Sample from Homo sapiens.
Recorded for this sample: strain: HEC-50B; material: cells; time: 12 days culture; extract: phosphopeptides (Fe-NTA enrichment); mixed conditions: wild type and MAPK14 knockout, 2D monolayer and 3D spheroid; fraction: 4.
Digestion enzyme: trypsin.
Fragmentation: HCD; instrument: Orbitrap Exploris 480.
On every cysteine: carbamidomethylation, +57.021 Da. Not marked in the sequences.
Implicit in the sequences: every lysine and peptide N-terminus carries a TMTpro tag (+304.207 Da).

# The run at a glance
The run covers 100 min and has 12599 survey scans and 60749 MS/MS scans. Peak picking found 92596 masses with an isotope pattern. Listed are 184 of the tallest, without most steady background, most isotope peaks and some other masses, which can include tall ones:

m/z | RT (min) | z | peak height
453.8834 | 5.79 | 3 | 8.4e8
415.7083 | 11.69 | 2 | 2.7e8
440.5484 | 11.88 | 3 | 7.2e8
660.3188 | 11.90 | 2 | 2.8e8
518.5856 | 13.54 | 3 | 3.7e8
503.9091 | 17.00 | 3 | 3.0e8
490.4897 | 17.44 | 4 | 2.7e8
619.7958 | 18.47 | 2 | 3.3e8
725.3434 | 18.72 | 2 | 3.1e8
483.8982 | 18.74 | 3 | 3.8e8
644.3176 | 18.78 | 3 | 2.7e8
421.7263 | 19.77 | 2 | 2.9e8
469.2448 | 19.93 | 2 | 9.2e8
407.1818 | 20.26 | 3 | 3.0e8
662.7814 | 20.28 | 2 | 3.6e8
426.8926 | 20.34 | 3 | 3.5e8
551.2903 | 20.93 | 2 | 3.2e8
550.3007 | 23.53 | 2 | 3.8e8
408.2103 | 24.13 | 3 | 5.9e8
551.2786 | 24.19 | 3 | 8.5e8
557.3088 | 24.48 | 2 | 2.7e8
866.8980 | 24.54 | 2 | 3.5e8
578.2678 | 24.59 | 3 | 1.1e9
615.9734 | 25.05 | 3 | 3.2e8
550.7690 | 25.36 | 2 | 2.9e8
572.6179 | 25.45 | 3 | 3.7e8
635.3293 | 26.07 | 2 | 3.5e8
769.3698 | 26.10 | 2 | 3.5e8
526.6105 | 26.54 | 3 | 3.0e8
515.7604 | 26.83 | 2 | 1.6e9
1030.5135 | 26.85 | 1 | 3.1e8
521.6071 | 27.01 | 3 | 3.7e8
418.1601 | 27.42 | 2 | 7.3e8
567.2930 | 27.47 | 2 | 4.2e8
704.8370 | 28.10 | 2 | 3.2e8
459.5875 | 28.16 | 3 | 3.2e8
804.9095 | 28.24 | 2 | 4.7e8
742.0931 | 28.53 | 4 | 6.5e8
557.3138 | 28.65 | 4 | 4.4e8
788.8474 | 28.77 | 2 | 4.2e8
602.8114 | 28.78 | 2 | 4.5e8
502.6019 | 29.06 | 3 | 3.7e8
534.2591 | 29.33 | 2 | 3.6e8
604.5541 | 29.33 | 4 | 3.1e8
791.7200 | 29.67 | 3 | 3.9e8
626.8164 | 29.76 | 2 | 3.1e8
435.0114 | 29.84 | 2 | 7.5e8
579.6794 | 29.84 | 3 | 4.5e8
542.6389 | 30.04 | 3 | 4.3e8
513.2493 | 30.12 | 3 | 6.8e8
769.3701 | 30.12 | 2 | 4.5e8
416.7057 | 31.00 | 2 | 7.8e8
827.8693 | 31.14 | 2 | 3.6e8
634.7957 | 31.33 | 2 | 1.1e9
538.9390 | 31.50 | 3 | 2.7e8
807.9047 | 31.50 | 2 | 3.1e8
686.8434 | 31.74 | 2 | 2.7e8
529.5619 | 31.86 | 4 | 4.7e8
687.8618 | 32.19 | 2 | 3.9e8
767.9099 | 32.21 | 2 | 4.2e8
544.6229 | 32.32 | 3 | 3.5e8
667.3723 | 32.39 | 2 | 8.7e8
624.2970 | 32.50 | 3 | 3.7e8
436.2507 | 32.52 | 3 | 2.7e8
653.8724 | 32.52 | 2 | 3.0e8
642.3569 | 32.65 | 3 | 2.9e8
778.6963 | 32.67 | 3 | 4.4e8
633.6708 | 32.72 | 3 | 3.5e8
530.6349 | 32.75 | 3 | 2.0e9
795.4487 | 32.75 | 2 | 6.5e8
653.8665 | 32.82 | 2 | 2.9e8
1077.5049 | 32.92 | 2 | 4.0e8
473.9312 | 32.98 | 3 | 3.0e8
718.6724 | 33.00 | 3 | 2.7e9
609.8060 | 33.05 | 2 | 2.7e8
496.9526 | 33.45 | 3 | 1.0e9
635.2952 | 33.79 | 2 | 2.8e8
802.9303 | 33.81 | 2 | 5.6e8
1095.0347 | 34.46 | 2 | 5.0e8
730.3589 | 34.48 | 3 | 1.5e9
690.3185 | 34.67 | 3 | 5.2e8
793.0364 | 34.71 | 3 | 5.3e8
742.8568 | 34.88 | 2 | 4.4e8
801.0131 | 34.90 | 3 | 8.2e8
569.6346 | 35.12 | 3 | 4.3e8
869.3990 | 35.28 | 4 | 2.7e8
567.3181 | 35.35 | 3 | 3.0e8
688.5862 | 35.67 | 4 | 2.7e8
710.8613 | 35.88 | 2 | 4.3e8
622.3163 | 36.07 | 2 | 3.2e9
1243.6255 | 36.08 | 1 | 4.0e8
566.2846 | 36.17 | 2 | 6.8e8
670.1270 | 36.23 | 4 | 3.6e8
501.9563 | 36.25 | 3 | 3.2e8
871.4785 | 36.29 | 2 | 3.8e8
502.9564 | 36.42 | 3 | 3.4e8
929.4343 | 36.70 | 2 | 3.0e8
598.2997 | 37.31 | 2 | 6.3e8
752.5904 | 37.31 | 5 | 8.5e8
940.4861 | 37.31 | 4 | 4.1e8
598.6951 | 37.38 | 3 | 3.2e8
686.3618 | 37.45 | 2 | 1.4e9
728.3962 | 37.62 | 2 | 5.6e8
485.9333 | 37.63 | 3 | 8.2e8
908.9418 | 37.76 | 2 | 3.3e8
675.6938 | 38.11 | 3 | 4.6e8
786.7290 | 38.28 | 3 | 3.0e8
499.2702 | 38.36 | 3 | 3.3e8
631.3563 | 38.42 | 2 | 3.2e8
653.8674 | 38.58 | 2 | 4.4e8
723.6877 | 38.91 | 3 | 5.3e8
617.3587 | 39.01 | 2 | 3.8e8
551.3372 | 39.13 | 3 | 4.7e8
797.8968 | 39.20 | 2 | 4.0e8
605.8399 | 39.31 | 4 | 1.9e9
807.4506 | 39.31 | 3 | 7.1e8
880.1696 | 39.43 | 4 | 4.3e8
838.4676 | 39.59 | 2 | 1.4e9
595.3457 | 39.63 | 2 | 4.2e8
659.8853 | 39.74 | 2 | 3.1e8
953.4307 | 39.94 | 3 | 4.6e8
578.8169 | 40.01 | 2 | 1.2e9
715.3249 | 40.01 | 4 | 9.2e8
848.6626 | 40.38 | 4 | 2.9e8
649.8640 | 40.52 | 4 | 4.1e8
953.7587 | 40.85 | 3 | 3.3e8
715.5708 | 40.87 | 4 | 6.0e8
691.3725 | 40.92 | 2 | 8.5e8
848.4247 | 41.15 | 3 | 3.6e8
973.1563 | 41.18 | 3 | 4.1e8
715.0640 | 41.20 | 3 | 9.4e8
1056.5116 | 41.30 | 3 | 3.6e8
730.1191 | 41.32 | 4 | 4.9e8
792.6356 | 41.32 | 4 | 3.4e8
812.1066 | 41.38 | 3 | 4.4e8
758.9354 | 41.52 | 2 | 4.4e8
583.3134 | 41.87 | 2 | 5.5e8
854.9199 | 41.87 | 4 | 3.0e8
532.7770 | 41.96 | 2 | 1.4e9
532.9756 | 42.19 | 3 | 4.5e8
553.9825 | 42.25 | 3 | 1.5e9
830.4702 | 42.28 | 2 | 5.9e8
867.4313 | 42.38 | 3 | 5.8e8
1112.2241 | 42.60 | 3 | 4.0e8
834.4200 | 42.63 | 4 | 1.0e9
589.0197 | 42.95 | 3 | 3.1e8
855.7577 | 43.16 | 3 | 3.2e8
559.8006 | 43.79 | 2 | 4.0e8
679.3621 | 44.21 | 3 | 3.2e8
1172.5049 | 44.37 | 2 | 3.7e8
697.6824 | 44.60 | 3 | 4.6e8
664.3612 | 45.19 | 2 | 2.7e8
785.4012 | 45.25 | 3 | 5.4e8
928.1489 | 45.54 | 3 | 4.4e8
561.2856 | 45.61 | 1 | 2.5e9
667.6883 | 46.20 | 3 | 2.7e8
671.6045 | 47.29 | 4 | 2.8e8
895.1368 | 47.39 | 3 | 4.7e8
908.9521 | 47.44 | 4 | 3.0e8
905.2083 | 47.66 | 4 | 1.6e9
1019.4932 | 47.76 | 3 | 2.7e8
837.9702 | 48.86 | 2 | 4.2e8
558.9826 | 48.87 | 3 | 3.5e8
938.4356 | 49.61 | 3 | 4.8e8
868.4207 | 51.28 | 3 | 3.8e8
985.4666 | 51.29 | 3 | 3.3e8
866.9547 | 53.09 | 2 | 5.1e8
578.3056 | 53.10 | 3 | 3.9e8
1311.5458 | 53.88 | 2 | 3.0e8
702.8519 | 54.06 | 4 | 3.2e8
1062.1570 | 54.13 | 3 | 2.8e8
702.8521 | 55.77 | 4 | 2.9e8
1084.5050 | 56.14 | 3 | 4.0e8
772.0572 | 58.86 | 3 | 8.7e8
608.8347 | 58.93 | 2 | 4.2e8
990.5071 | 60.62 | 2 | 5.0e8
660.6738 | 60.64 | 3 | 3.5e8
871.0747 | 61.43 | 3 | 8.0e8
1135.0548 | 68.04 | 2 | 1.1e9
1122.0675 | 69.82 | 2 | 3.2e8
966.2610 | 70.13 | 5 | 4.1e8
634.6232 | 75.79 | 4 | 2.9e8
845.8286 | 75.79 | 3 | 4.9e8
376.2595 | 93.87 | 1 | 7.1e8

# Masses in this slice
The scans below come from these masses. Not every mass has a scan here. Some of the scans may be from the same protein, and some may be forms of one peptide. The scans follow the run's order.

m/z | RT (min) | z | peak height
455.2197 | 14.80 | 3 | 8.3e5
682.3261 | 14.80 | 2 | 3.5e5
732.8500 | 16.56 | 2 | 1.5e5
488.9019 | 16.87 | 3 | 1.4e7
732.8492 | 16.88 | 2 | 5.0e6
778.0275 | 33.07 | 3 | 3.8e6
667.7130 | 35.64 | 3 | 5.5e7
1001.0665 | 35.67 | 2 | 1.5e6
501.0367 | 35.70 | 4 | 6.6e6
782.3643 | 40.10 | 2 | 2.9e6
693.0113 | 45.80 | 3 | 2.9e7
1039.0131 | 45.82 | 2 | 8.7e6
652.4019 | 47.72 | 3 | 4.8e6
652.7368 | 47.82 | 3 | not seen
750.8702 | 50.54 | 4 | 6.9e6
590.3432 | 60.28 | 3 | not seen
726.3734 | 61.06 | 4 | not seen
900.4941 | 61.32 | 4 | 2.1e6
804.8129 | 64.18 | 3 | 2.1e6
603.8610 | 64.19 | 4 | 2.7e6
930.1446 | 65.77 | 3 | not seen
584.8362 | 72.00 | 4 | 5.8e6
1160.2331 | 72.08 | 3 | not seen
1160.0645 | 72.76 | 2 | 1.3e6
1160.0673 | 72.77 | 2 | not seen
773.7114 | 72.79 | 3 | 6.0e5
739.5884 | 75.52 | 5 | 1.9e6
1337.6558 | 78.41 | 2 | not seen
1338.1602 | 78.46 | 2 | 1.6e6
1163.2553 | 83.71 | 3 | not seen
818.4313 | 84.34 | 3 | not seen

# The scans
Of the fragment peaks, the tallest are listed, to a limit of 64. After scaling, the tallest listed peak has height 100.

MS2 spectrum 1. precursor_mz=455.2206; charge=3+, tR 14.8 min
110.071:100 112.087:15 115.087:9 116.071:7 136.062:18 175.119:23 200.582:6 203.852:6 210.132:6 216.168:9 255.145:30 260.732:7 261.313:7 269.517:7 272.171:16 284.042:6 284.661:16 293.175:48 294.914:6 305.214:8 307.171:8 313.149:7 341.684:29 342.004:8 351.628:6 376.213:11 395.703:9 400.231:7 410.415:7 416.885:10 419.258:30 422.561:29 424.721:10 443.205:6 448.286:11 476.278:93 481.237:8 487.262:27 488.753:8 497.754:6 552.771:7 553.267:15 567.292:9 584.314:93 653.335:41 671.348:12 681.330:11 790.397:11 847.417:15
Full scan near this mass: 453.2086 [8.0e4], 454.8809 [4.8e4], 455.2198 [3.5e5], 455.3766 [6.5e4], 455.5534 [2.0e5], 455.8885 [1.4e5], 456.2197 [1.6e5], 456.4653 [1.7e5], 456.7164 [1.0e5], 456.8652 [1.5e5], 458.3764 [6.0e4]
What it could be:
1) NGHS(+79.97)PSQPR (99%)
Protein: PALM2-AKAP2 fusion protein (PALM2AKAP2, Q9Y2D5)
Annotated peaks: immonium H (110.071) | immonium R-NH3 (112.087) | y1 (175.119) | y2-NH3 (255.145) | y2 (272.171) | intact tag (305.214) | b3^2+ (307.171) | internal PSQ (313.149) | b4-H3PO4^2+ (341.684) | y7-H3PO4^2+ (395.703) | y3 (400.231) | b1 (419.258) | precursor-H3PO4^3+ (422.561) | a2 (448.286) | b2 (476.278) | y4 (487.262) | b7-H3PO4^2+ (497.754) | y5-NH3 (567.292) | y5 (584.314) | y6-H3PO4 (653.335) | y7-H3PO4 (790.397) | y8-H3PO4 (847.417)

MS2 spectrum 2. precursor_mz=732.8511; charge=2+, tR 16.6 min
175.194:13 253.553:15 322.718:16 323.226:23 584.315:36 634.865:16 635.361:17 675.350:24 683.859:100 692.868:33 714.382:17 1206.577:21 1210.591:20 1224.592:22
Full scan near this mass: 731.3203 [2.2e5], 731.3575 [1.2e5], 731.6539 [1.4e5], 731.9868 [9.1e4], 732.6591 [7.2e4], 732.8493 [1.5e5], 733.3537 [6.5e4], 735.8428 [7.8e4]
What it could be:
1) TNGHS(+79.97)PSQPR (60%)
Protein: PALM2-AKAP2 fusion protein (PALM2AKAP2, Q9Y2D5), if the peptide is right
Annotated peaks: y5 (584.315) | precursor-H3PO4^2+ (683.859) | b4 (714.382)

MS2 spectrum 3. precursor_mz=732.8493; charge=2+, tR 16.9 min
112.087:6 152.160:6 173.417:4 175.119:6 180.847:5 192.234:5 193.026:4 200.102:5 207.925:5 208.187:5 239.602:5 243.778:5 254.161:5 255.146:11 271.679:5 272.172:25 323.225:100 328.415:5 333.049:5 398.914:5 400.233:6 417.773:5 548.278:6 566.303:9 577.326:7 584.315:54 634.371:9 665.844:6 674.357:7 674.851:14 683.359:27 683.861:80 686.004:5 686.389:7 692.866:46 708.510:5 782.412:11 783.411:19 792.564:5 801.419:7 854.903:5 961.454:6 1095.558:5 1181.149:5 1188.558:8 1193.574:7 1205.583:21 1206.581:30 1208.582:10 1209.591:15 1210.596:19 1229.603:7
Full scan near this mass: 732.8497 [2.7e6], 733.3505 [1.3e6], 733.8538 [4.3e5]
Compared with scan 1, this peptide measures about 101.04 Da heavier. Recurring here: scan 1's y1, y2, y3 and y5. Shifted by that mass: scan 1's b2 to 577.326 (b3 here).
What it could be:
1) TNGHS(+79.97)PSQPR (95%)
Protein: PALM2-AKAP2 fusion protein (PALM2AKAP2, Q9Y2D5)
Annotated peaks: immonium R-NH3 (112.087) | y1 (175.119) | y2-H2O (254.161) | y2-NH3 (255.146) | y2 (272.172) | y3 (400.233) | b8-H3PO4^2+ (548.278) | y5-H2O (566.303) | b3 (577.326) | y5 (584.315) | precursor-H3PO4^2+ (683.861) | b5-H3PO4 (783.411) | y9-H3PO4 (961.454) | b8-H3PO4 (1095.558)

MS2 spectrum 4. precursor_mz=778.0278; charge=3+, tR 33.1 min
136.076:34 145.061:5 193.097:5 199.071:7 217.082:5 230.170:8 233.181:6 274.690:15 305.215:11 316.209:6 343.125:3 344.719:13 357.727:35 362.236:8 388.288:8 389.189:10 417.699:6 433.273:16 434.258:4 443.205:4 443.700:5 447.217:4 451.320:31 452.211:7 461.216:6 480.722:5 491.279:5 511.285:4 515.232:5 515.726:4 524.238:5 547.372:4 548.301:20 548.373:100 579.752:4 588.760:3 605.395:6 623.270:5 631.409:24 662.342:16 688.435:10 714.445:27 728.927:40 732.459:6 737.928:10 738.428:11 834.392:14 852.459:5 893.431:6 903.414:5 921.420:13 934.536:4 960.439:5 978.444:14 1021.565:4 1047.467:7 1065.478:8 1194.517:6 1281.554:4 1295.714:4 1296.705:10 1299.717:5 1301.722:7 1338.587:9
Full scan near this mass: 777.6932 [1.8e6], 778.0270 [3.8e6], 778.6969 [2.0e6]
What it could be:
1) GADNDGSGSESGYTT(+79.97)PK picked at isotope +1 (99%)
Protein: FMR1-interacting protein NUFIP2 (NUFIP2, Q7Z417)
Annotated peaks: immonium Y (136.076) | internal GS (145.061) | internal SE-H2O (199.071) | internal SE (217.082) | y2^2+ (274.690) | intact tag (305.215) | y3-H3PO4^2+ (316.209) | b1 (362.236) | b2 (433.273) | y1 (451.320) | b3 (548.301) | y2 (548.373) | y3-H3PO4 (631.409) | b4 (662.342) | y4-H3PO4 (732.459) | b6 (834.392) | a7 (893.431) | b7-H2O (903.414) | b7 (921.420) | b8-H2O (960.439) | b8 (978.444) | b9-H2O (1047.467) | b9 (1065.478) | b10 (1194.517) | b11 (1281.554)

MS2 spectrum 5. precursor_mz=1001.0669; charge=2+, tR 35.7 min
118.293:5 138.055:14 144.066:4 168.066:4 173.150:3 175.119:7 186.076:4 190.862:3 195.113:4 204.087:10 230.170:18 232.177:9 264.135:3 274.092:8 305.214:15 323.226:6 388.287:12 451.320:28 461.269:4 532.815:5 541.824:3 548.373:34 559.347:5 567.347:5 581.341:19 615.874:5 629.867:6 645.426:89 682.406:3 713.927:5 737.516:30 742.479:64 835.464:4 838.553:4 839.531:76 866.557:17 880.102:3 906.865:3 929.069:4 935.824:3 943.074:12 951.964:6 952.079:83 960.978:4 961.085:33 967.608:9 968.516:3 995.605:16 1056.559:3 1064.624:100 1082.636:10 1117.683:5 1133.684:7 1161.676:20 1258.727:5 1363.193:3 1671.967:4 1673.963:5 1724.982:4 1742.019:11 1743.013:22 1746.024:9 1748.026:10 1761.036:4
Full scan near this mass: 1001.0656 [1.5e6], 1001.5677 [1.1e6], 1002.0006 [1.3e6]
What it could be:
1) KEES(+79.97)PPPPK (99%)
Protein: RNA-binding protein 6 (RBM6, P78332)
Annotated peaks: internal PP (195.113) | intact tag (305.214) | y1 (451.320) | b4-H3PO4^2+ (532.815) | y2 (548.373) | b5-H3PO4^2+ (581.341) | b6-H3PO4^2+ (629.867) | y3 (645.426) | b1 (737.516) | y4 (742.479) | y5 (839.531) | b2 (866.557) | precursor-H3PO4^2+ (952.079) | a3 (967.608) | b3 (995.605) | b4-H3PO4 (1064.624) | b5-H3PO4 (1161.676) | b6-H3PO4 (1258.727)

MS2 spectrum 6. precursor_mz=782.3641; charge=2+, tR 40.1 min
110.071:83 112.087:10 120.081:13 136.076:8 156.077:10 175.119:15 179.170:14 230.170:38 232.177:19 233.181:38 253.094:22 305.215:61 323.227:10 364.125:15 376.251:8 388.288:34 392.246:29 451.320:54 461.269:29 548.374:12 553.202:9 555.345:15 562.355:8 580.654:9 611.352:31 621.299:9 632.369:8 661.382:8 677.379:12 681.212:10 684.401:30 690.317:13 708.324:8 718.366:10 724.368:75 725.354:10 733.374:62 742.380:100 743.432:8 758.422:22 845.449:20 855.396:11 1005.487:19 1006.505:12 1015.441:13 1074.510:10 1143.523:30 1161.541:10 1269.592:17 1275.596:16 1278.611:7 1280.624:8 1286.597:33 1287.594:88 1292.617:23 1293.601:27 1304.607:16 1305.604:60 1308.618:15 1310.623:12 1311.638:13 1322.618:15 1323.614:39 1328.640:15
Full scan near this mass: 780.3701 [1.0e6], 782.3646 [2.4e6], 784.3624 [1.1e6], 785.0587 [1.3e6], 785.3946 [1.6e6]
What it could be:
1) SS(+79.97)CSFCK (99%)
Protein: RNA-binding protein 6 (RBM6, P78332)
Annotated peaks: immonium F (120.081) | intact tag (305.215) | b1 (392.246) | y1 (451.320) | b2-H3PO4 (461.269) | y2 (611.352) | b3-H3PO4 (621.299) | b4-H3PO4 (708.324) | precursor-H3PO4^2+ (733.374) | y3 (758.422) | y4 (845.449) | b5-H3PO4 (855.396) | y5 (1005.487) | b6-H3PO4 (1015.441) | y6-H3PO4 (1074.510)

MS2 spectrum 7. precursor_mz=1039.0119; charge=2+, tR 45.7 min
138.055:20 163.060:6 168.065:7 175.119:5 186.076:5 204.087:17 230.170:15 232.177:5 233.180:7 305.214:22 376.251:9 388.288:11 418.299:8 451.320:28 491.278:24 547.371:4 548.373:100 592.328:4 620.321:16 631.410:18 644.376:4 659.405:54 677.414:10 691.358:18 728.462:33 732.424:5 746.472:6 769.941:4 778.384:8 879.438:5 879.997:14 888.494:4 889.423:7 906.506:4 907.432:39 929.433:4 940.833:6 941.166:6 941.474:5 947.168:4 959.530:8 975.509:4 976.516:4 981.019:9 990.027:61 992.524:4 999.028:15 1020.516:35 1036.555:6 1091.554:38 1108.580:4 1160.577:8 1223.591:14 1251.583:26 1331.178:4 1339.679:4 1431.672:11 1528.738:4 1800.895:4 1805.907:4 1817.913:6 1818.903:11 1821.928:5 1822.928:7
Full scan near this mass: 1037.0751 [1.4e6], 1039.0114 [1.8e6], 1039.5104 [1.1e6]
What it could be:
1) ADEASELACPT(+79.97)PK (99%)
Protein: Fatty acid synthase (FASN, P49327)
Annotated peaks: intact tag (305.214) | b1 (376.251) | y1 (451.320) | b2 (491.278) | y2 (548.373) | a3 (592.328) | b3 (620.321) | y3-H3PO4 (631.410) | b4 (691.358) | y4-H3PO4 (728.462) | b5 (778.384) | a6 (879.438) | y5-H3PO4 (888.494) | b6-H2O (889.423) | b6 (907.432) | y6-H3PO4 (959.530) | precursor-H3PO4^2+ (990.027) | a7 (992.524) | b7 (1020.516) | b8 (1091.554) | a9 (1223.591) | b9 (1251.583) | b11-H3PO4 (1431.672) | b12-H3PO4 (1528.738)

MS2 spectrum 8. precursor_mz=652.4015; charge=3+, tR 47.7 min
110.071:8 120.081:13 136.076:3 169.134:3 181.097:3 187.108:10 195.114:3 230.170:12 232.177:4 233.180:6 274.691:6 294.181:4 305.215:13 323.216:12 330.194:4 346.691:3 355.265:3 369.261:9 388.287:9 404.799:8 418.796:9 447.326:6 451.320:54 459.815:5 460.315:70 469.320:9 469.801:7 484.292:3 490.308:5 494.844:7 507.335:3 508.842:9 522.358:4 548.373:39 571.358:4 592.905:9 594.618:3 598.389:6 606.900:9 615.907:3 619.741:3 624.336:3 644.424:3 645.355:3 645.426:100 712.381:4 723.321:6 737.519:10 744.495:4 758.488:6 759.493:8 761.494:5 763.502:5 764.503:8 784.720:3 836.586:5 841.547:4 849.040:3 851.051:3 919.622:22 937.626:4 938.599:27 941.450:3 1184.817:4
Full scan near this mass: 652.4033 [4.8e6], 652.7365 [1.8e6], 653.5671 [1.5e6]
What it could be:
1) KVT(+79.97)PPVPPK (99%)
Protein: E3 ubiquitin-protein ligase UBR3 (UBR3, Q6ZT12)
Annotated peaks: internal PP (195.114) | y2^2+ (274.691) | internal PPV (294.181) | intact tag (305.215) | y3^2+ (323.216) | b1^2+ (369.261) | b2^2+ (418.796) | y1 (451.320) | b3-H3PO4^2+ (460.315) | y6^2+ (469.801) | b4-H3PO4^2+ (508.842) | y2 (548.373) | b6-H3PO4^2+ (606.900) | precursor-H3PO4^3+ (619.741) | y3 (645.426) | b1 (737.519) | y4 (744.495) | b2 (836.586) | y5 (841.547) | b3-H3PO4 (919.622) | y6 (938.599)

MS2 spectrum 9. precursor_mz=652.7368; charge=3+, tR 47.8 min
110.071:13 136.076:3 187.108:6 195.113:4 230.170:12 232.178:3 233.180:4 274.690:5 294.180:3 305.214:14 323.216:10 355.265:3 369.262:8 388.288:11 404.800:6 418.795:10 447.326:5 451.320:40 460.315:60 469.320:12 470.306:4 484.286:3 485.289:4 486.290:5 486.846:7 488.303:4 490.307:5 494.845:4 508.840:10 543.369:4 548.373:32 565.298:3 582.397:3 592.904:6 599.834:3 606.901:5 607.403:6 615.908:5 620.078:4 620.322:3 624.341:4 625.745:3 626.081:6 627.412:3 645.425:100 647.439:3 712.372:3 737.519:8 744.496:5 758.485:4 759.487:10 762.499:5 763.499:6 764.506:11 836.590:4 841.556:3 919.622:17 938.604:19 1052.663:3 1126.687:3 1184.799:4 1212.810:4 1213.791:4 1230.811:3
What it could be:
1) KVT(+79.97)PPVPPK picked at isotope +1 (99%)
Protein: E3 ubiquitin-protein ligase UBR3 (UBR3, Q6ZT12)
Annotated peaks: internal PP (195.113) | y2^2+ (274.690) | internal PPV (294.180) | intact tag (305.214) | y3^2+ (323.216) | b1^2+ (369.262) | b2^2+ (418.795) | y1 (451.320) | b3-H3PO4^2+ (460.315) | b4-H3PO4^2+ (508.840) | y2 (548.373) | b6-H3PO4^2+ (606.901) | b6-H3PO4^2+ M+1 (607.403) | y3-H2O (627.412) | y3 (645.425) | b1 (737.519) | y4 (744.496) | b2 (836.590) | y5 (841.556) | b3-H3PO4 (919.622) | y6 (938.604)

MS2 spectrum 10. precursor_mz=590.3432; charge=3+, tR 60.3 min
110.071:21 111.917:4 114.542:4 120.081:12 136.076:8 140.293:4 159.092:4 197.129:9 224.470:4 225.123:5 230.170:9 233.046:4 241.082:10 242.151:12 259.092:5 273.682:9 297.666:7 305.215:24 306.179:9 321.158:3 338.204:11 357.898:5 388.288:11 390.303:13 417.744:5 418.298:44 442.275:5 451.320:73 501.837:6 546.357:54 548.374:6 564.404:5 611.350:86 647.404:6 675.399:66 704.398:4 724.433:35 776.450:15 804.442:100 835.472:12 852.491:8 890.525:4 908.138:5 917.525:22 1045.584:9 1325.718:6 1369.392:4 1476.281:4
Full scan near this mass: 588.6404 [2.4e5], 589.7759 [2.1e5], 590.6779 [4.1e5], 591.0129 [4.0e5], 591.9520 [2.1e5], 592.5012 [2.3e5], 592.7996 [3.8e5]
What it could be:
1) LQEELQLCK (99%)
Protein: Fatty acid synthase (FASN, P49327)
Annotated peaks: internal EE-H2O (241.082) | internal LQ (242.151) | internal EE (259.092) | y2-NH3^2+ (297.666) | intact tag (305.215) | y2^2+ (306.179) | a1 (390.303) | b1 (418.298) | y1 (451.320) | b2 (546.357) | y2 (611.350) | a3 (647.404) | b3 (675.399) | y3 (724.433) | a4 (776.450) | b4 (804.442) | y4-NH3 (835.472) | y4 (852.491) | b5 (917.525) | b6 (1045.584)

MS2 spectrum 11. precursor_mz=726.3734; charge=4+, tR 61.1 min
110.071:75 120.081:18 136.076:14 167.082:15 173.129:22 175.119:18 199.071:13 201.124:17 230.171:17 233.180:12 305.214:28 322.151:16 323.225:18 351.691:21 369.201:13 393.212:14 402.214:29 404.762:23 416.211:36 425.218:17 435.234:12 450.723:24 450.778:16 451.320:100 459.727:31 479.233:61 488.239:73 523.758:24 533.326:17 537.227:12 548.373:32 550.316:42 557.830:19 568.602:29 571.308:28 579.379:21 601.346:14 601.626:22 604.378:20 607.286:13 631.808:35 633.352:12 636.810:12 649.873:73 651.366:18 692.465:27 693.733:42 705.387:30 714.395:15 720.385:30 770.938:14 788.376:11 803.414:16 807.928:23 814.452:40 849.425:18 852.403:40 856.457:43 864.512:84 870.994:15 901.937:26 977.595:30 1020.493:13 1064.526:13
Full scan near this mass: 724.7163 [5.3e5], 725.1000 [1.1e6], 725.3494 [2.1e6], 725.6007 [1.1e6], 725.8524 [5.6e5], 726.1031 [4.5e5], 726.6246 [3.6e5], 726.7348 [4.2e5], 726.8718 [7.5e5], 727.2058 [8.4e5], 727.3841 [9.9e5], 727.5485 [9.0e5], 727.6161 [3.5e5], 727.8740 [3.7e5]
What it could be:
1) SGTTS(+79.97)ESGALSLEPSHIGDLQK (90%)
2) SGTTSES(+79.97)GALSLEPSHIGDLQK (5%)
The fragments leave the site open.
Protein: FMR1-interacting protein NUFIP2 (NUFIP2, Q7Z417)
Annotated peaks, taking the likeliest candidate: immonium H (110.071) | intact tag (305.214) | internal PSH (322.151) | internal PSHI (435.234) | y1 (451.320) | b3 (550.316) | y7^2+ (557.830) | y2 (579.379) | y8^2+ (601.346) | internal PSHIGD (607.286) | b4-H2O (633.352) | y9^2+ (649.873) | b4 (651.366) | y3 (692.465) | y10-H2O^2+ (705.387) | y10^2+ (714.395) | b5-H3PO4 (720.385) | y11^2+ (770.938) | y12^2+ (814.452) | b6-H3PO4 (849.425) | y5 (864.512) | y13^2+ (870.994) | y6 (977.595) | b9-H3PO4 (1064.526)

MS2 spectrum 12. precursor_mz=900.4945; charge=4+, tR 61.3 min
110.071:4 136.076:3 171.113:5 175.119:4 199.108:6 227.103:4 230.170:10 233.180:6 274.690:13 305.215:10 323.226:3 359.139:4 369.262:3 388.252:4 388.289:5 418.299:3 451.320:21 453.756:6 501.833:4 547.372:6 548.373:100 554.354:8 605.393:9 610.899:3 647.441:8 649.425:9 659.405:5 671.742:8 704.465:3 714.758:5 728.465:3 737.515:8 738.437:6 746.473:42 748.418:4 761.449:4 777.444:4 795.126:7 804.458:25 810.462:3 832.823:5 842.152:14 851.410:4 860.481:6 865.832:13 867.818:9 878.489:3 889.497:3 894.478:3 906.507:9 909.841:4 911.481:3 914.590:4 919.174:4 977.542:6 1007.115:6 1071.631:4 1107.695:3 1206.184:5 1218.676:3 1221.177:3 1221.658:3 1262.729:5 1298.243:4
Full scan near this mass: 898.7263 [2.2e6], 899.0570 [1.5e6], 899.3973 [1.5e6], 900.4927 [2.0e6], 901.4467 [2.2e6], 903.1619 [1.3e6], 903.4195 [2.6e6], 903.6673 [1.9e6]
What it could be:
1) KLQELSSKADEAS(+79.97)ELACPTPK (95%)
Protein: Fatty acid synthase (FASN, P49327)
Annotated peaks: internal PT-CO (171.113) | internal PT (199.108) | y2^2+ (274.690) | intact tag (305.215) | internal CPT (359.139) | b1^2+ (369.262) | y1 (451.320) | y5^2+ (453.756) | y2 (548.373) | b4^2+ (554.354) | b5^2+ (610.899) | y3 (649.425) | b10^3+ (671.742) | b11^3+ (714.758) | y4-H2O (728.465) | b1 (737.515) | b12^3+ (738.437) | y4 (746.473) | internal KADE (748.418) | y5 (906.507) | y6 (977.542) | b10^2+ (1007.115) | b11^2+ (1071.631) | b4 (1107.695) | b14-H3PO4^2+ (1206.184) | b15-H3PO4^2+ (1262.729) | b16-H3PO4^2+ (1298.243)

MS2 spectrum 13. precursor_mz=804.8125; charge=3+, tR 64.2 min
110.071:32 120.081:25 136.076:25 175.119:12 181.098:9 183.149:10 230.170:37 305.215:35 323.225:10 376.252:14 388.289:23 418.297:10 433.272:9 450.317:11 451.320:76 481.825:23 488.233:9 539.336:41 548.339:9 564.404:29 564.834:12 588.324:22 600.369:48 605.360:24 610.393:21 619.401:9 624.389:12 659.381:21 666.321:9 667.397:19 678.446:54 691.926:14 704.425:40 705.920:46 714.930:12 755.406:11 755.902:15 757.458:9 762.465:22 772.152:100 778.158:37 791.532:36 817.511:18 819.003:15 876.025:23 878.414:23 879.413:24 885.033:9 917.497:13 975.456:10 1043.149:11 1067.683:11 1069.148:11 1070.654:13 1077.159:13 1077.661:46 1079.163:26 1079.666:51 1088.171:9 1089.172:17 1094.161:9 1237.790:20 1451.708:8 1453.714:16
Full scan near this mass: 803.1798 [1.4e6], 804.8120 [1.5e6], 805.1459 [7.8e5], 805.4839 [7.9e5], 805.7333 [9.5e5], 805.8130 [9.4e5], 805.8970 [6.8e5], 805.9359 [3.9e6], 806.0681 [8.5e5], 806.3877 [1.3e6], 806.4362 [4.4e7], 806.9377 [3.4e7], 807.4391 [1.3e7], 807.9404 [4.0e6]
What it could be:
1) RKS(+79.97)DGIYIINLK (99%)
Protein: Small ribosomal subunit protein uS2B (RPSA2, A0A8I5KQE6) (or a close relative)
Annotated peaks: immonium Y (136.076) | intact tag (305.215) | y1 (451.320) | b3-H3PO4^2+ (481.825) | b4-H3PO4^2+ (539.336) | y2 (564.404) | b4^2+ (588.324) | y8^2+ (619.401) | b6-H3PO4^2+ (624.389) | y3 (678.446) | b7-H3PO4^2+ (705.920) | b8-H3PO4^2+ (762.465) | precursor-H3PO4^3+ (772.152) | y4 (791.532) | b9-H3PO4^2+ (819.003) | b10-H3PO4^2+ (876.025) | y6 (1067.683) | b4-H3PO4 (1077.661) | y8 (1237.790)

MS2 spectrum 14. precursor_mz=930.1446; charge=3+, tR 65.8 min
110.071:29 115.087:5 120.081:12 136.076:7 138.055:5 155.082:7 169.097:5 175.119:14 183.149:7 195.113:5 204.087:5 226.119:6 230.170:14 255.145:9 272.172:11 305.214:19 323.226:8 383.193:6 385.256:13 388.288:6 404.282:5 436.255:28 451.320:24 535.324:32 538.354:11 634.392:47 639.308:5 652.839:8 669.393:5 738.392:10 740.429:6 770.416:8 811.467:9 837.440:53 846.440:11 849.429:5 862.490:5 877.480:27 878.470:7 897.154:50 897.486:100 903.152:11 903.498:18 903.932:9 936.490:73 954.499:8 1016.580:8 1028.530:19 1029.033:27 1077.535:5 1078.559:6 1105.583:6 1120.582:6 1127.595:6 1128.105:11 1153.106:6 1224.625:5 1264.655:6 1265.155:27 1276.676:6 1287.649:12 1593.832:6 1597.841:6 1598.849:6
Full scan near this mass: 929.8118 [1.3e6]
What it could be:
1) MVVPGLDGAQIPRDPS(+79.97)QQELPR picked at isotope +1 (90%)
Protein: Fatty acid synthase (FASN, P49327)
Annotated peaks: internal PG (155.082) | y1 (175.119) | y2-NH3 (255.145) | y2 (272.172) | intact tag (305.214) | internal PGLD (383.193) | y3 (385.256) | b1 (436.255) | b2 (535.324) | b3 (634.392) | y11-H3PO4^2+ (652.839) | y6 (770.416) | y15-H3PO4^2+ (837.440) | b14^2+ (877.480) | precursor-H3PO4^3+ (897.154) | precursor-H3PO4^3+ M+1 (897.486) | y8-H3PO4 (936.490) | b7 (1016.580) | y19-H3PO4^2+ (1028.530) | y19-H3PO4^2+ M+1 (1029.033) | y21-H3PO4^2+ (1127.595) | y21-H3PO4^2+ M+1 (1128.105) | b19-H3PO4^2+ (1153.106)

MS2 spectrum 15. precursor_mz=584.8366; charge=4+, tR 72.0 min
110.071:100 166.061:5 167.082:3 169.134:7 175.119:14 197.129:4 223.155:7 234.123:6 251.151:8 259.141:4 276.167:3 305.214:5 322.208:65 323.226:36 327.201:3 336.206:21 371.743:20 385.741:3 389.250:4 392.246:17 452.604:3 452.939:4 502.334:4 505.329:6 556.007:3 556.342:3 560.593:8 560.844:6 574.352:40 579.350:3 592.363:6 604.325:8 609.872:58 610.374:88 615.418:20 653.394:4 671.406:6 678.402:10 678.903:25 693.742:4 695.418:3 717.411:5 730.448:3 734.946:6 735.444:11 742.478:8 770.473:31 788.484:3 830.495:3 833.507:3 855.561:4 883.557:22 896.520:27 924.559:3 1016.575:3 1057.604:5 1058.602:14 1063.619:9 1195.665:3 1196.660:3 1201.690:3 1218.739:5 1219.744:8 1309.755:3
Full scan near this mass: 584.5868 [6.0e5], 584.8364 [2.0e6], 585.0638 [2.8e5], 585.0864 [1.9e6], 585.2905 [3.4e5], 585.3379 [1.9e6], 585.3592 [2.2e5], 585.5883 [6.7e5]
What it could be: no reliable match

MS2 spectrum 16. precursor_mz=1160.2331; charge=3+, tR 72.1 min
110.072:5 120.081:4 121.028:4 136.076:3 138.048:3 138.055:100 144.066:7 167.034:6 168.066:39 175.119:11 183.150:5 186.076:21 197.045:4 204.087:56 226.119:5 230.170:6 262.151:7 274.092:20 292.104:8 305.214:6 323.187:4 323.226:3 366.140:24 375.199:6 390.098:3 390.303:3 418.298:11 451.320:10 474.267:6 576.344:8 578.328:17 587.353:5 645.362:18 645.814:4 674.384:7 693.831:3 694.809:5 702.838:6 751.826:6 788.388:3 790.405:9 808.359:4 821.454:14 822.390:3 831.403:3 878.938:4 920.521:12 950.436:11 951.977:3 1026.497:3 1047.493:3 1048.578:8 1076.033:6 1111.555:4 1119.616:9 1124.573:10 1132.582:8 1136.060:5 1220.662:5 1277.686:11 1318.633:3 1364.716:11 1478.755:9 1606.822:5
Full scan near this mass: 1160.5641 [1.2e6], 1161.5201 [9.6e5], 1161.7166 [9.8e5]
What it could be:
1) RDS(+79.97)PASTSSDNLGSLQNSGTAQVFSLVAER (85%)
Protein: E3 ubiquitin-protein ligase UBR3 (UBR3, Q6ZT12)
Annotated peaks: immonium F (120.081) | y1 (175.119) | intact tag (305.214) | b3-H3PO4^2+ (323.187) | y3 (375.199) | y4 (474.267) | b2 (576.344) | y5 (587.353) | b3-H3PO4 (645.362) | b10-H3PO4^2+ (645.814) | y6 (674.384) | b10^2+ (694.809) | b11-H3PO4^2+ (702.838) | b11^2+ (751.826) | y7 (821.454) | b4-H2O (822.390) | b14-H3PO4^2+ (831.403) | y8 (920.521) | b16-H3PO4^2+ (951.977) | y9 (1048.578) | y10 (1119.616) | y11 (1220.662) | y12 (1277.686) | y13 (1364.716) | y14 (1478.755) | y15 (1606.822)

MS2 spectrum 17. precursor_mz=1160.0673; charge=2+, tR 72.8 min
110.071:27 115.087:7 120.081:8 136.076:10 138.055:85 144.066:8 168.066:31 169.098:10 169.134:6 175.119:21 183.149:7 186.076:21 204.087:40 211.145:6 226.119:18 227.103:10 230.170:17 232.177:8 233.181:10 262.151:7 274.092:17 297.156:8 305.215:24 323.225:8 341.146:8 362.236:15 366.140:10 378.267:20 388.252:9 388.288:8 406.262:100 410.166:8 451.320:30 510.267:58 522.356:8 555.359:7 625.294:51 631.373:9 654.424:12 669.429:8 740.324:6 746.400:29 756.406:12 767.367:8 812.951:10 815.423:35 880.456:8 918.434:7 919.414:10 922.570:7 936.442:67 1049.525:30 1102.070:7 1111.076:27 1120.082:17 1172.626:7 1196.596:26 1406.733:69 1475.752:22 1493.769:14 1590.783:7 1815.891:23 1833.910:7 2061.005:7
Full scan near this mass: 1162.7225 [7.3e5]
What it could be:
1) TPQDS(+79.97)PIFLPVDDTSFR (99%)
Protein: Fatty acid synthase (FASN, P49327)
Annotated peaks: immonium F (120.081) | y1 (175.119) | internal PI-CO (183.149) | internal PI (211.145) | internal PQ (226.119) | intact tag (305.215) | internal PQD (341.146) | a1 (378.267) | b1 (406.262) | y4 (510.267) | y5 (625.294) | b3 (631.373) | y6 (740.324) | b4 (746.400) | b5-H3PO4 (815.423) | y8-H2O (918.434) | y8-NH3 (919.414) | y8 (936.442) | y9 (1049.525) | precursor-H3PO4^2+ (1111.076) | b8-H3PO4 (1172.626) | y10 (1196.596) | y12 (1406.733) | y13-H3PO4 (1475.752) | y14-H3PO4 (1590.783) | y16-H3PO4 (1815.891)

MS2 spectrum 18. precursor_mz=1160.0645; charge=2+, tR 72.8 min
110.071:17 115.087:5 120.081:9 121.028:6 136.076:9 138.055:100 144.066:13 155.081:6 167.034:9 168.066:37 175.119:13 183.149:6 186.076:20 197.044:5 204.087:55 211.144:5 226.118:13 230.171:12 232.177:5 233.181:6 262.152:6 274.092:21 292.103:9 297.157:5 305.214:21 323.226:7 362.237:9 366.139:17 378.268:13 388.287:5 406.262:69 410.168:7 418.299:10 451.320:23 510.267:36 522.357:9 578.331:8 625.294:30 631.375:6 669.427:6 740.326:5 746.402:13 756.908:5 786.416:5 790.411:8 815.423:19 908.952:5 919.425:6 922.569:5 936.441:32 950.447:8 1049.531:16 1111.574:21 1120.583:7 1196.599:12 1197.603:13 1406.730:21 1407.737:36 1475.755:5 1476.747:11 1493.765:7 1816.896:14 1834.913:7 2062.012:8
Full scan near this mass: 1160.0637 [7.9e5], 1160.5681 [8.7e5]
Same precursor as scan 17 and at about the same time. The peaks in common include scan 17's y1, y4, y5, y6, y8, y9, y10 and y12.
What it could be:
1) TPQDS(+79.97)PIFLPVDDTSFR (99%)
Protein: Fatty acid synthase (FASN, P49327)
Annotated peaks: immonium F (120.081) | y1 (175.119) | intact tag (305.214) | a1 (378.268) | b1 (406.262) | y4 (510.267) | y5 (625.294) | b3 (631.375) | y6 (740.326) | b4 (746.402) | b5-H3PO4 (815.423) | y8-NH3 (919.425) | y8 (936.441) | y9 (1049.531) | y10 (1196.599) | y10 M+1 (1197.603) | y12 (1406.730) | y12 M+1 (1407.737) | y13-H3PO4 (1475.755)

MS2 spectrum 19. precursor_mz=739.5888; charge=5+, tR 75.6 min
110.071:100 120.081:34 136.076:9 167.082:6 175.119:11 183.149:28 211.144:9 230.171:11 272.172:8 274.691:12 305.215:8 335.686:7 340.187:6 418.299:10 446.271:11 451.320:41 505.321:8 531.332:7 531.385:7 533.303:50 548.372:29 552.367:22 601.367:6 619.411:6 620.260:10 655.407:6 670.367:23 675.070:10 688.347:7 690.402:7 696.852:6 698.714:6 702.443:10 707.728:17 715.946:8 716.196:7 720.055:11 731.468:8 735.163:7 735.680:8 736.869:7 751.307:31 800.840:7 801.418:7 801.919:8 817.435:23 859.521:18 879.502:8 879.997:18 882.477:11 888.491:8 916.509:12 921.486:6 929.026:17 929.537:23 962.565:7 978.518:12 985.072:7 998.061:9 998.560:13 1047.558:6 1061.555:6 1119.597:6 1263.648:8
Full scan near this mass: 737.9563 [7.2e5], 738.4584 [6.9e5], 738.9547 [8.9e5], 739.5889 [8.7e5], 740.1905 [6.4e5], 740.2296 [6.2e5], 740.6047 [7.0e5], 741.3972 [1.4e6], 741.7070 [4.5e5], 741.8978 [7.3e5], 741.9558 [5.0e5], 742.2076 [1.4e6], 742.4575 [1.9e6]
What it could be:
1) LNS(+79.97)VQSSERPLFLVHPIEGSTTVFHSLASR picked at isotope +1 (70%)
2) LNSVQS(+79.97)SERPLFLVHPIEGSTTVFHSLASR picked at isotope +1 (10%)
3) LNSVQSS(+79.97)ERPLFLVHPIEGSTTVFHSLASR picked at isotope +1 (5%)
The fragments leave the site open.
Protein: Fatty acid synthase (FASN, P49327)
Annotated peaks, taking the likeliest candidate: immonium H (110.071) | immonium F (120.081) | y1 (175.119) | intact tag (305.215) | y6^2+ (335.686) | internal PIE (340.187) | b1 (418.299) | y4 (446.271) | y5 (533.303) | b3-H3PO4 (601.367) | y6 (670.367) | y15^2+ (801.418) | y15^2+ M+1 (801.919) | y7 (817.435) | b13-H3PO4^2+ (879.502) | b13-H3PO4^2+ M+1 (879.997) | y8 (916.509) | b14-H3PO4^2+ (929.026)

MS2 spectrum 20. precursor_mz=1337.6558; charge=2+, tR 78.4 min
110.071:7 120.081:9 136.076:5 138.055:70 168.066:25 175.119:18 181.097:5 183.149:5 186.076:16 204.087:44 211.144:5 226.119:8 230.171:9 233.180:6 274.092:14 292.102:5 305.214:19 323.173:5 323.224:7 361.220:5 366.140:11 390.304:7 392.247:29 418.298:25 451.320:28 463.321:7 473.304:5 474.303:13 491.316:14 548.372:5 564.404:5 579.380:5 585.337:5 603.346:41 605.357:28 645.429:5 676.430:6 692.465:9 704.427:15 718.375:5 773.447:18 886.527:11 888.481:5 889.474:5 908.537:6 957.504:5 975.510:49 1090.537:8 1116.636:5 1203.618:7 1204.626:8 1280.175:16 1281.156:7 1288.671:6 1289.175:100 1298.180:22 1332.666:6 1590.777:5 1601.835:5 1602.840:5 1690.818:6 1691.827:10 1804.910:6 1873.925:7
What it could be:
1) SVNVS(+79.97)LTQEELDSGLDELSVR (98%)
Protein: PALM2-AKAP2 fusion protein (PALM2AKAP2, Q9Y2D5)
Annotated peaks: y1 (175.119) | intact tag (305.214) | y3 (361.220) | b1 (392.247) | a2 (463.321) | b2-H2O (473.304) | y4 (474.303) | b2 (491.316) | y5-H2O (585.337) | y5 (603.346) | b3 (605.357) | a4 (676.430) | b4 (704.427) | y6 (718.375) | b5-H3PO4 (773.447) | b6-H3PO4 (886.527) | y8 (888.481) | y9-H2O (957.504) | y9 (975.510) | y10 (1090.537) | y11 (1203.618) | y11 M+1 (1204.626) | precursor-H3PO4^2+ (1288.671) | y12 (1332.666) | b12-H3PO4 (1601.835) | b12-H3PO4 M+1 (1602.840) | y15 (1690.818) | y15 M+1 (1691.827)

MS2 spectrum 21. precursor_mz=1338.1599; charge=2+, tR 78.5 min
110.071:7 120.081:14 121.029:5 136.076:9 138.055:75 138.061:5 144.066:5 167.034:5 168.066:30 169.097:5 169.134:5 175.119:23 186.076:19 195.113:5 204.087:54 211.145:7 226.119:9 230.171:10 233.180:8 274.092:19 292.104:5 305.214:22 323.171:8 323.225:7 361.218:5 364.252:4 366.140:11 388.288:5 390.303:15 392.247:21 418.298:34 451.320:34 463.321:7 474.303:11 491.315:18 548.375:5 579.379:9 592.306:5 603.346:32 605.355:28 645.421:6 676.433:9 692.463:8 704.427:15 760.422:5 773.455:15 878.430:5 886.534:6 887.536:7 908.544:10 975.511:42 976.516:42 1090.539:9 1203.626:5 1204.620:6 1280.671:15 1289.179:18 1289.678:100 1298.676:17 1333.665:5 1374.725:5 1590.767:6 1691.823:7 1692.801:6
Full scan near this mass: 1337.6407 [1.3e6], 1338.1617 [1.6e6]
What it could be:
1) SVNVS(+79.97)LTQEELDSGLDELSVR picked at isotope +1 (90%)
2) SVNVSLT(+79.97)QEELDSGLDELSVR picked at isotope +1 (5%)
The fragments leave the site open.
Protein: PALM2-AKAP2 fusion protein (PALM2AKAP2, Q9Y2D5)
Annotated peaks, taking the likeliest candidate: y1 (175.119) | intact tag (305.214) | y3 (361.218) | a1 (364.252) | b1 (392.247) | a2 (463.321) | y4 (474.303) | b2 (491.315) | y5 (603.346) | b3 (605.355) | a4 (676.433) | b4 (704.427) | b5-H3PO4 (773.455) | b6-H3PO4 (886.534) | b6-H3PO4 M+1 (887.536) | y9 (975.511) | y9 M+1 (976.516) | y10 (1090.539) | y11 (1203.626) | y11 M+1 (1204.620)

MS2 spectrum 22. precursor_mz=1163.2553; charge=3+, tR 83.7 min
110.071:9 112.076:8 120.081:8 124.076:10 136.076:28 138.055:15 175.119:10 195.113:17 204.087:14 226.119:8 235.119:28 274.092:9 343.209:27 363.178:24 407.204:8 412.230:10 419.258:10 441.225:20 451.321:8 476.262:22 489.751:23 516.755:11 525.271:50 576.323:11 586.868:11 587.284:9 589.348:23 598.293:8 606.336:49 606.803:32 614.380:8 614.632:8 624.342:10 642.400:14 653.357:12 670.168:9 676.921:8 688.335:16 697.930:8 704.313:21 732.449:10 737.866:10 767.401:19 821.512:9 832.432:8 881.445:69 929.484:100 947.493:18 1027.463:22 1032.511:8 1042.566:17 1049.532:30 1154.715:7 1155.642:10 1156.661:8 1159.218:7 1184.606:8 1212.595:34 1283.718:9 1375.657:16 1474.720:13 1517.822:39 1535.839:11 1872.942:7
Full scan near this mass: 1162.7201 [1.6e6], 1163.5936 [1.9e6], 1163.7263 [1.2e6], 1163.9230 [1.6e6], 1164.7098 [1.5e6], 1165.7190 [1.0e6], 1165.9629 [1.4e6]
What it could be:
1) NSFNNPAYYVLEGVPHQLLPPEPPS(+79.97)PAR (99%)
Protein: Phosphatidylinositol 3,4,5-trisphosphate 5-phosphatase 2 (INPPL1, O15357)
Annotated peaks: immonium H (110.071) | immonium F (120.081) | immonium Y (136.076) | y1 (175.119) | internal PP (195.113) | internal PH (235.119) | y3 (343.209) | internal PHQ (363.178) | y4-H3PO4 (412.230) | b1 (419.258) | internal PHQL (476.262) | internal PHQLL (589.348) | y6-H3PO4 (606.336) | b3 (653.357) | y6 (704.313) | b4 (767.401) | y8-H3PO4 (832.432) | b5 (881.445) | y9-H3PO4 (929.484) | y9 (1027.463) | b7-NH3 (1032.511) | y10-H3PO4 (1042.566) | b7 (1049.532) | y11-H3PO4 (1155.642) | a8 (1184.606) | b8 (1212.595) | y12-H3PO4 (1283.718) | b9 (1375.657) | b10 (1474.720) | y14-H3PO4 (1517.822) | b14 (1872.942)

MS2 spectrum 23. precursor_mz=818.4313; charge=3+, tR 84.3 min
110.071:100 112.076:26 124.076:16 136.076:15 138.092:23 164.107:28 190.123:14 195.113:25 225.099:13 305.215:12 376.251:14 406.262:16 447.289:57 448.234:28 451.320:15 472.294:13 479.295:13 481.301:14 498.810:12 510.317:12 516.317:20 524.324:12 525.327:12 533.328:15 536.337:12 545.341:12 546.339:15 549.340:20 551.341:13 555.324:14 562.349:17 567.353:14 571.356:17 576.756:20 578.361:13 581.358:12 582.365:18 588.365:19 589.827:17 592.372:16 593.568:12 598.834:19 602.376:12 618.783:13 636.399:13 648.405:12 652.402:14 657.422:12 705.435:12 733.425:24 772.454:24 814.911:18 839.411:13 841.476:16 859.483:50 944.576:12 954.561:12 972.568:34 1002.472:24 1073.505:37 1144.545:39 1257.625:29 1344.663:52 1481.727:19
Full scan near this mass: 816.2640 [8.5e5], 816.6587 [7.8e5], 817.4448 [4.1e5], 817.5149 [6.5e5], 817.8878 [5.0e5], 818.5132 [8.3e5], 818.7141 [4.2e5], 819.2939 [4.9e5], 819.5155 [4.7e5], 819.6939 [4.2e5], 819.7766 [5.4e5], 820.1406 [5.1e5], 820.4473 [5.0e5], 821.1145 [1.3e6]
What it could be:
1) AAPLDSIHSLAAYYIDCIR (99%)
Protein: Fatty acid synthase (FASN, P49327)
Annotated peaks: immonium H (110.071) | immonium Y (136.076) | internal HS (225.099) | intact tag (305.215) | b1 (376.251) | b2 (447.289) | y3 (448.234) | b8^2+ (555.324) | b9-H2O^2+ (589.827) | b9^2+ (598.834) | b4 (657.422) | b5 (772.454) | y6 (839.411) | b6-H2O (841.476) | b6 (859.483) | a7 (944.576) | b7-H2O (954.561) | b7 (972.568) | y7 (1002.472) | y8 (1073.505) | y9 (1144.545) | y10 (1257.625) | y11 (1344.663) | y12 (1481.727)

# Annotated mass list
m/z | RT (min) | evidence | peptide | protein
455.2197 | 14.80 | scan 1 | NGHS(+79.97)PSQPR | PALM2AKAP2
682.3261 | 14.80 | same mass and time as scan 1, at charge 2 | NGHS(+79.97)PSQPR | PALM2AKAP2
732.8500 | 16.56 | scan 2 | TNGHS(+79.97)PSQPR (uncertain) | PALM2AKAP2, if the peptide is right
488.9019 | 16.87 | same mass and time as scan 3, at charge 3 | TNGHS(+79.97)PSQPR | PALM2AKAP2
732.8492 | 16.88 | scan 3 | TNGHS(+79.97)PSQPR | PALM2AKAP2
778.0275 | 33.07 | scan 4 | GADNDGSGSESGYTT(+79.97)PK picked at isotope +1 | NUFIP2
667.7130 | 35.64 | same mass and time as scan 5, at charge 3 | KEES(+79.97)PPPPK | RBM6
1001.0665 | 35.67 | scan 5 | KEES(+79.97)PPPPK | RBM6
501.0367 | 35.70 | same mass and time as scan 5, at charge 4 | KEES(+79.97)PPPPK | RBM6
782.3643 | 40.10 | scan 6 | SS(+79.97)CSFCK | RBM6
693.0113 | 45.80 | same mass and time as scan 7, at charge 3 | ADEASELACPT(+79.97)PK | FASN
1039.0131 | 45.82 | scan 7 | ADEASELACPT(+79.97)PK | FASN
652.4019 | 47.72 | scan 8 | KVT(+79.97)PPVPPK | UBR3
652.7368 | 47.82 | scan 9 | KVT(+79.97)PPVPPK picked at isotope +1 | UBR3
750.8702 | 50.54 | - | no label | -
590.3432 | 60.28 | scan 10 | LQEELQLCK | FASN
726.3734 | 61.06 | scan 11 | SGTTS(+79.97)ESGALSLEPSHIGDLQK (site uncertain) | NUFIP2
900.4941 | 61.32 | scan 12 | KLQELSSKADEAS(+79.97)ELACPTPK | FASN
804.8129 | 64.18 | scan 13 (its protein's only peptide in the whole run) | RKS(+79.97)DGIYIINLK | RPSA2 (or a close relative) (rests on one peptide)
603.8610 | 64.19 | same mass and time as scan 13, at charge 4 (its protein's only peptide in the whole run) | RKS(+79.97)DGIYIINLK | RPSA2 (or a close relative) (rests on one peptide)
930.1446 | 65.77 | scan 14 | MVVPGLDGAQIPRDPS(+79.97)QQELPR picked at isotope +1 | FASN
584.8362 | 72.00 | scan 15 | no label | -
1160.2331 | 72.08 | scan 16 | RDS(+79.97)PASTSSDNLGSLQNSGTAQVFSLVAER | UBR3
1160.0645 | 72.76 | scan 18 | TPQDS(+79.97)PIFLPVDDTSFR | FASN
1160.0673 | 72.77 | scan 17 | TPQDS(+79.97)PIFLPVDDTSFR | FASN
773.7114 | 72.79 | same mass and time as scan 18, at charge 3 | TPQDS(+79.97)PIFLPVDDTSFR | FASN
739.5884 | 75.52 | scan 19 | LNS(+79.97)VQSSERPLFLVHPIEGSTTVFHSLASR picked at isotope +1 (site uncertain) | FASN
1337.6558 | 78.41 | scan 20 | SVNVS(+79.97)LTQEELDSGLDELSVR | PALM2AKAP2
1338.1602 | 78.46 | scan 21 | SVNVS(+79.97)LTQEELDSGLDELSVR picked at isotope +1 (site uncertain) | PALM2AKAP2
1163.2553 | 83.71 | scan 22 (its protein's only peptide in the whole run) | NSFNNPAYYVLEGVPHQLLPPEPPS(+79.97)PAR | INPPL1 (rests on one peptide)
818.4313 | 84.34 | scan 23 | AAPLDSIHSLAAYYIDCIR | FASN

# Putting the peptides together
- Scans 1, 3, 20 and 21: 3 peptides of PALM2-AKAP2 fusion protein (PALM2AKAP2, Q9Y2D5). These scans cover residues 362-371 and 692-712 of its 1103 residues. Scan 2 may belong here too.
- Scans 4 and 11: 2 peptides of FMR1-interacting protein NUFIP2 (NUFIP2, Q7Z417). These scans cover residues 206-222 and 582-603 of its 695 residues.
- Scans 5 and 6: 2 peptides of RNA-binding protein 6 (RBM6, P78332). These scans cover residues 554-560 and 888-896 of its 1123 residues.
- Scans 7, 10, 12, 14, 17, 18, 19 and 23: 7 peptides of Fatty acid synthase (FASN, P49327). These scans cover residues 1134-1142, 1159-1180, 1407-1423, 2186-2206, 2234-2263 and 2276-2294 of its 2511 residues.
- Scans 8, 9 and 16: 2 peptides of E3 ubiquitin-protein ligase UBR3 (UBR3, Q6ZT12). These scans cover residues 1013-1042 and 1159-1167 of its 1888 residues.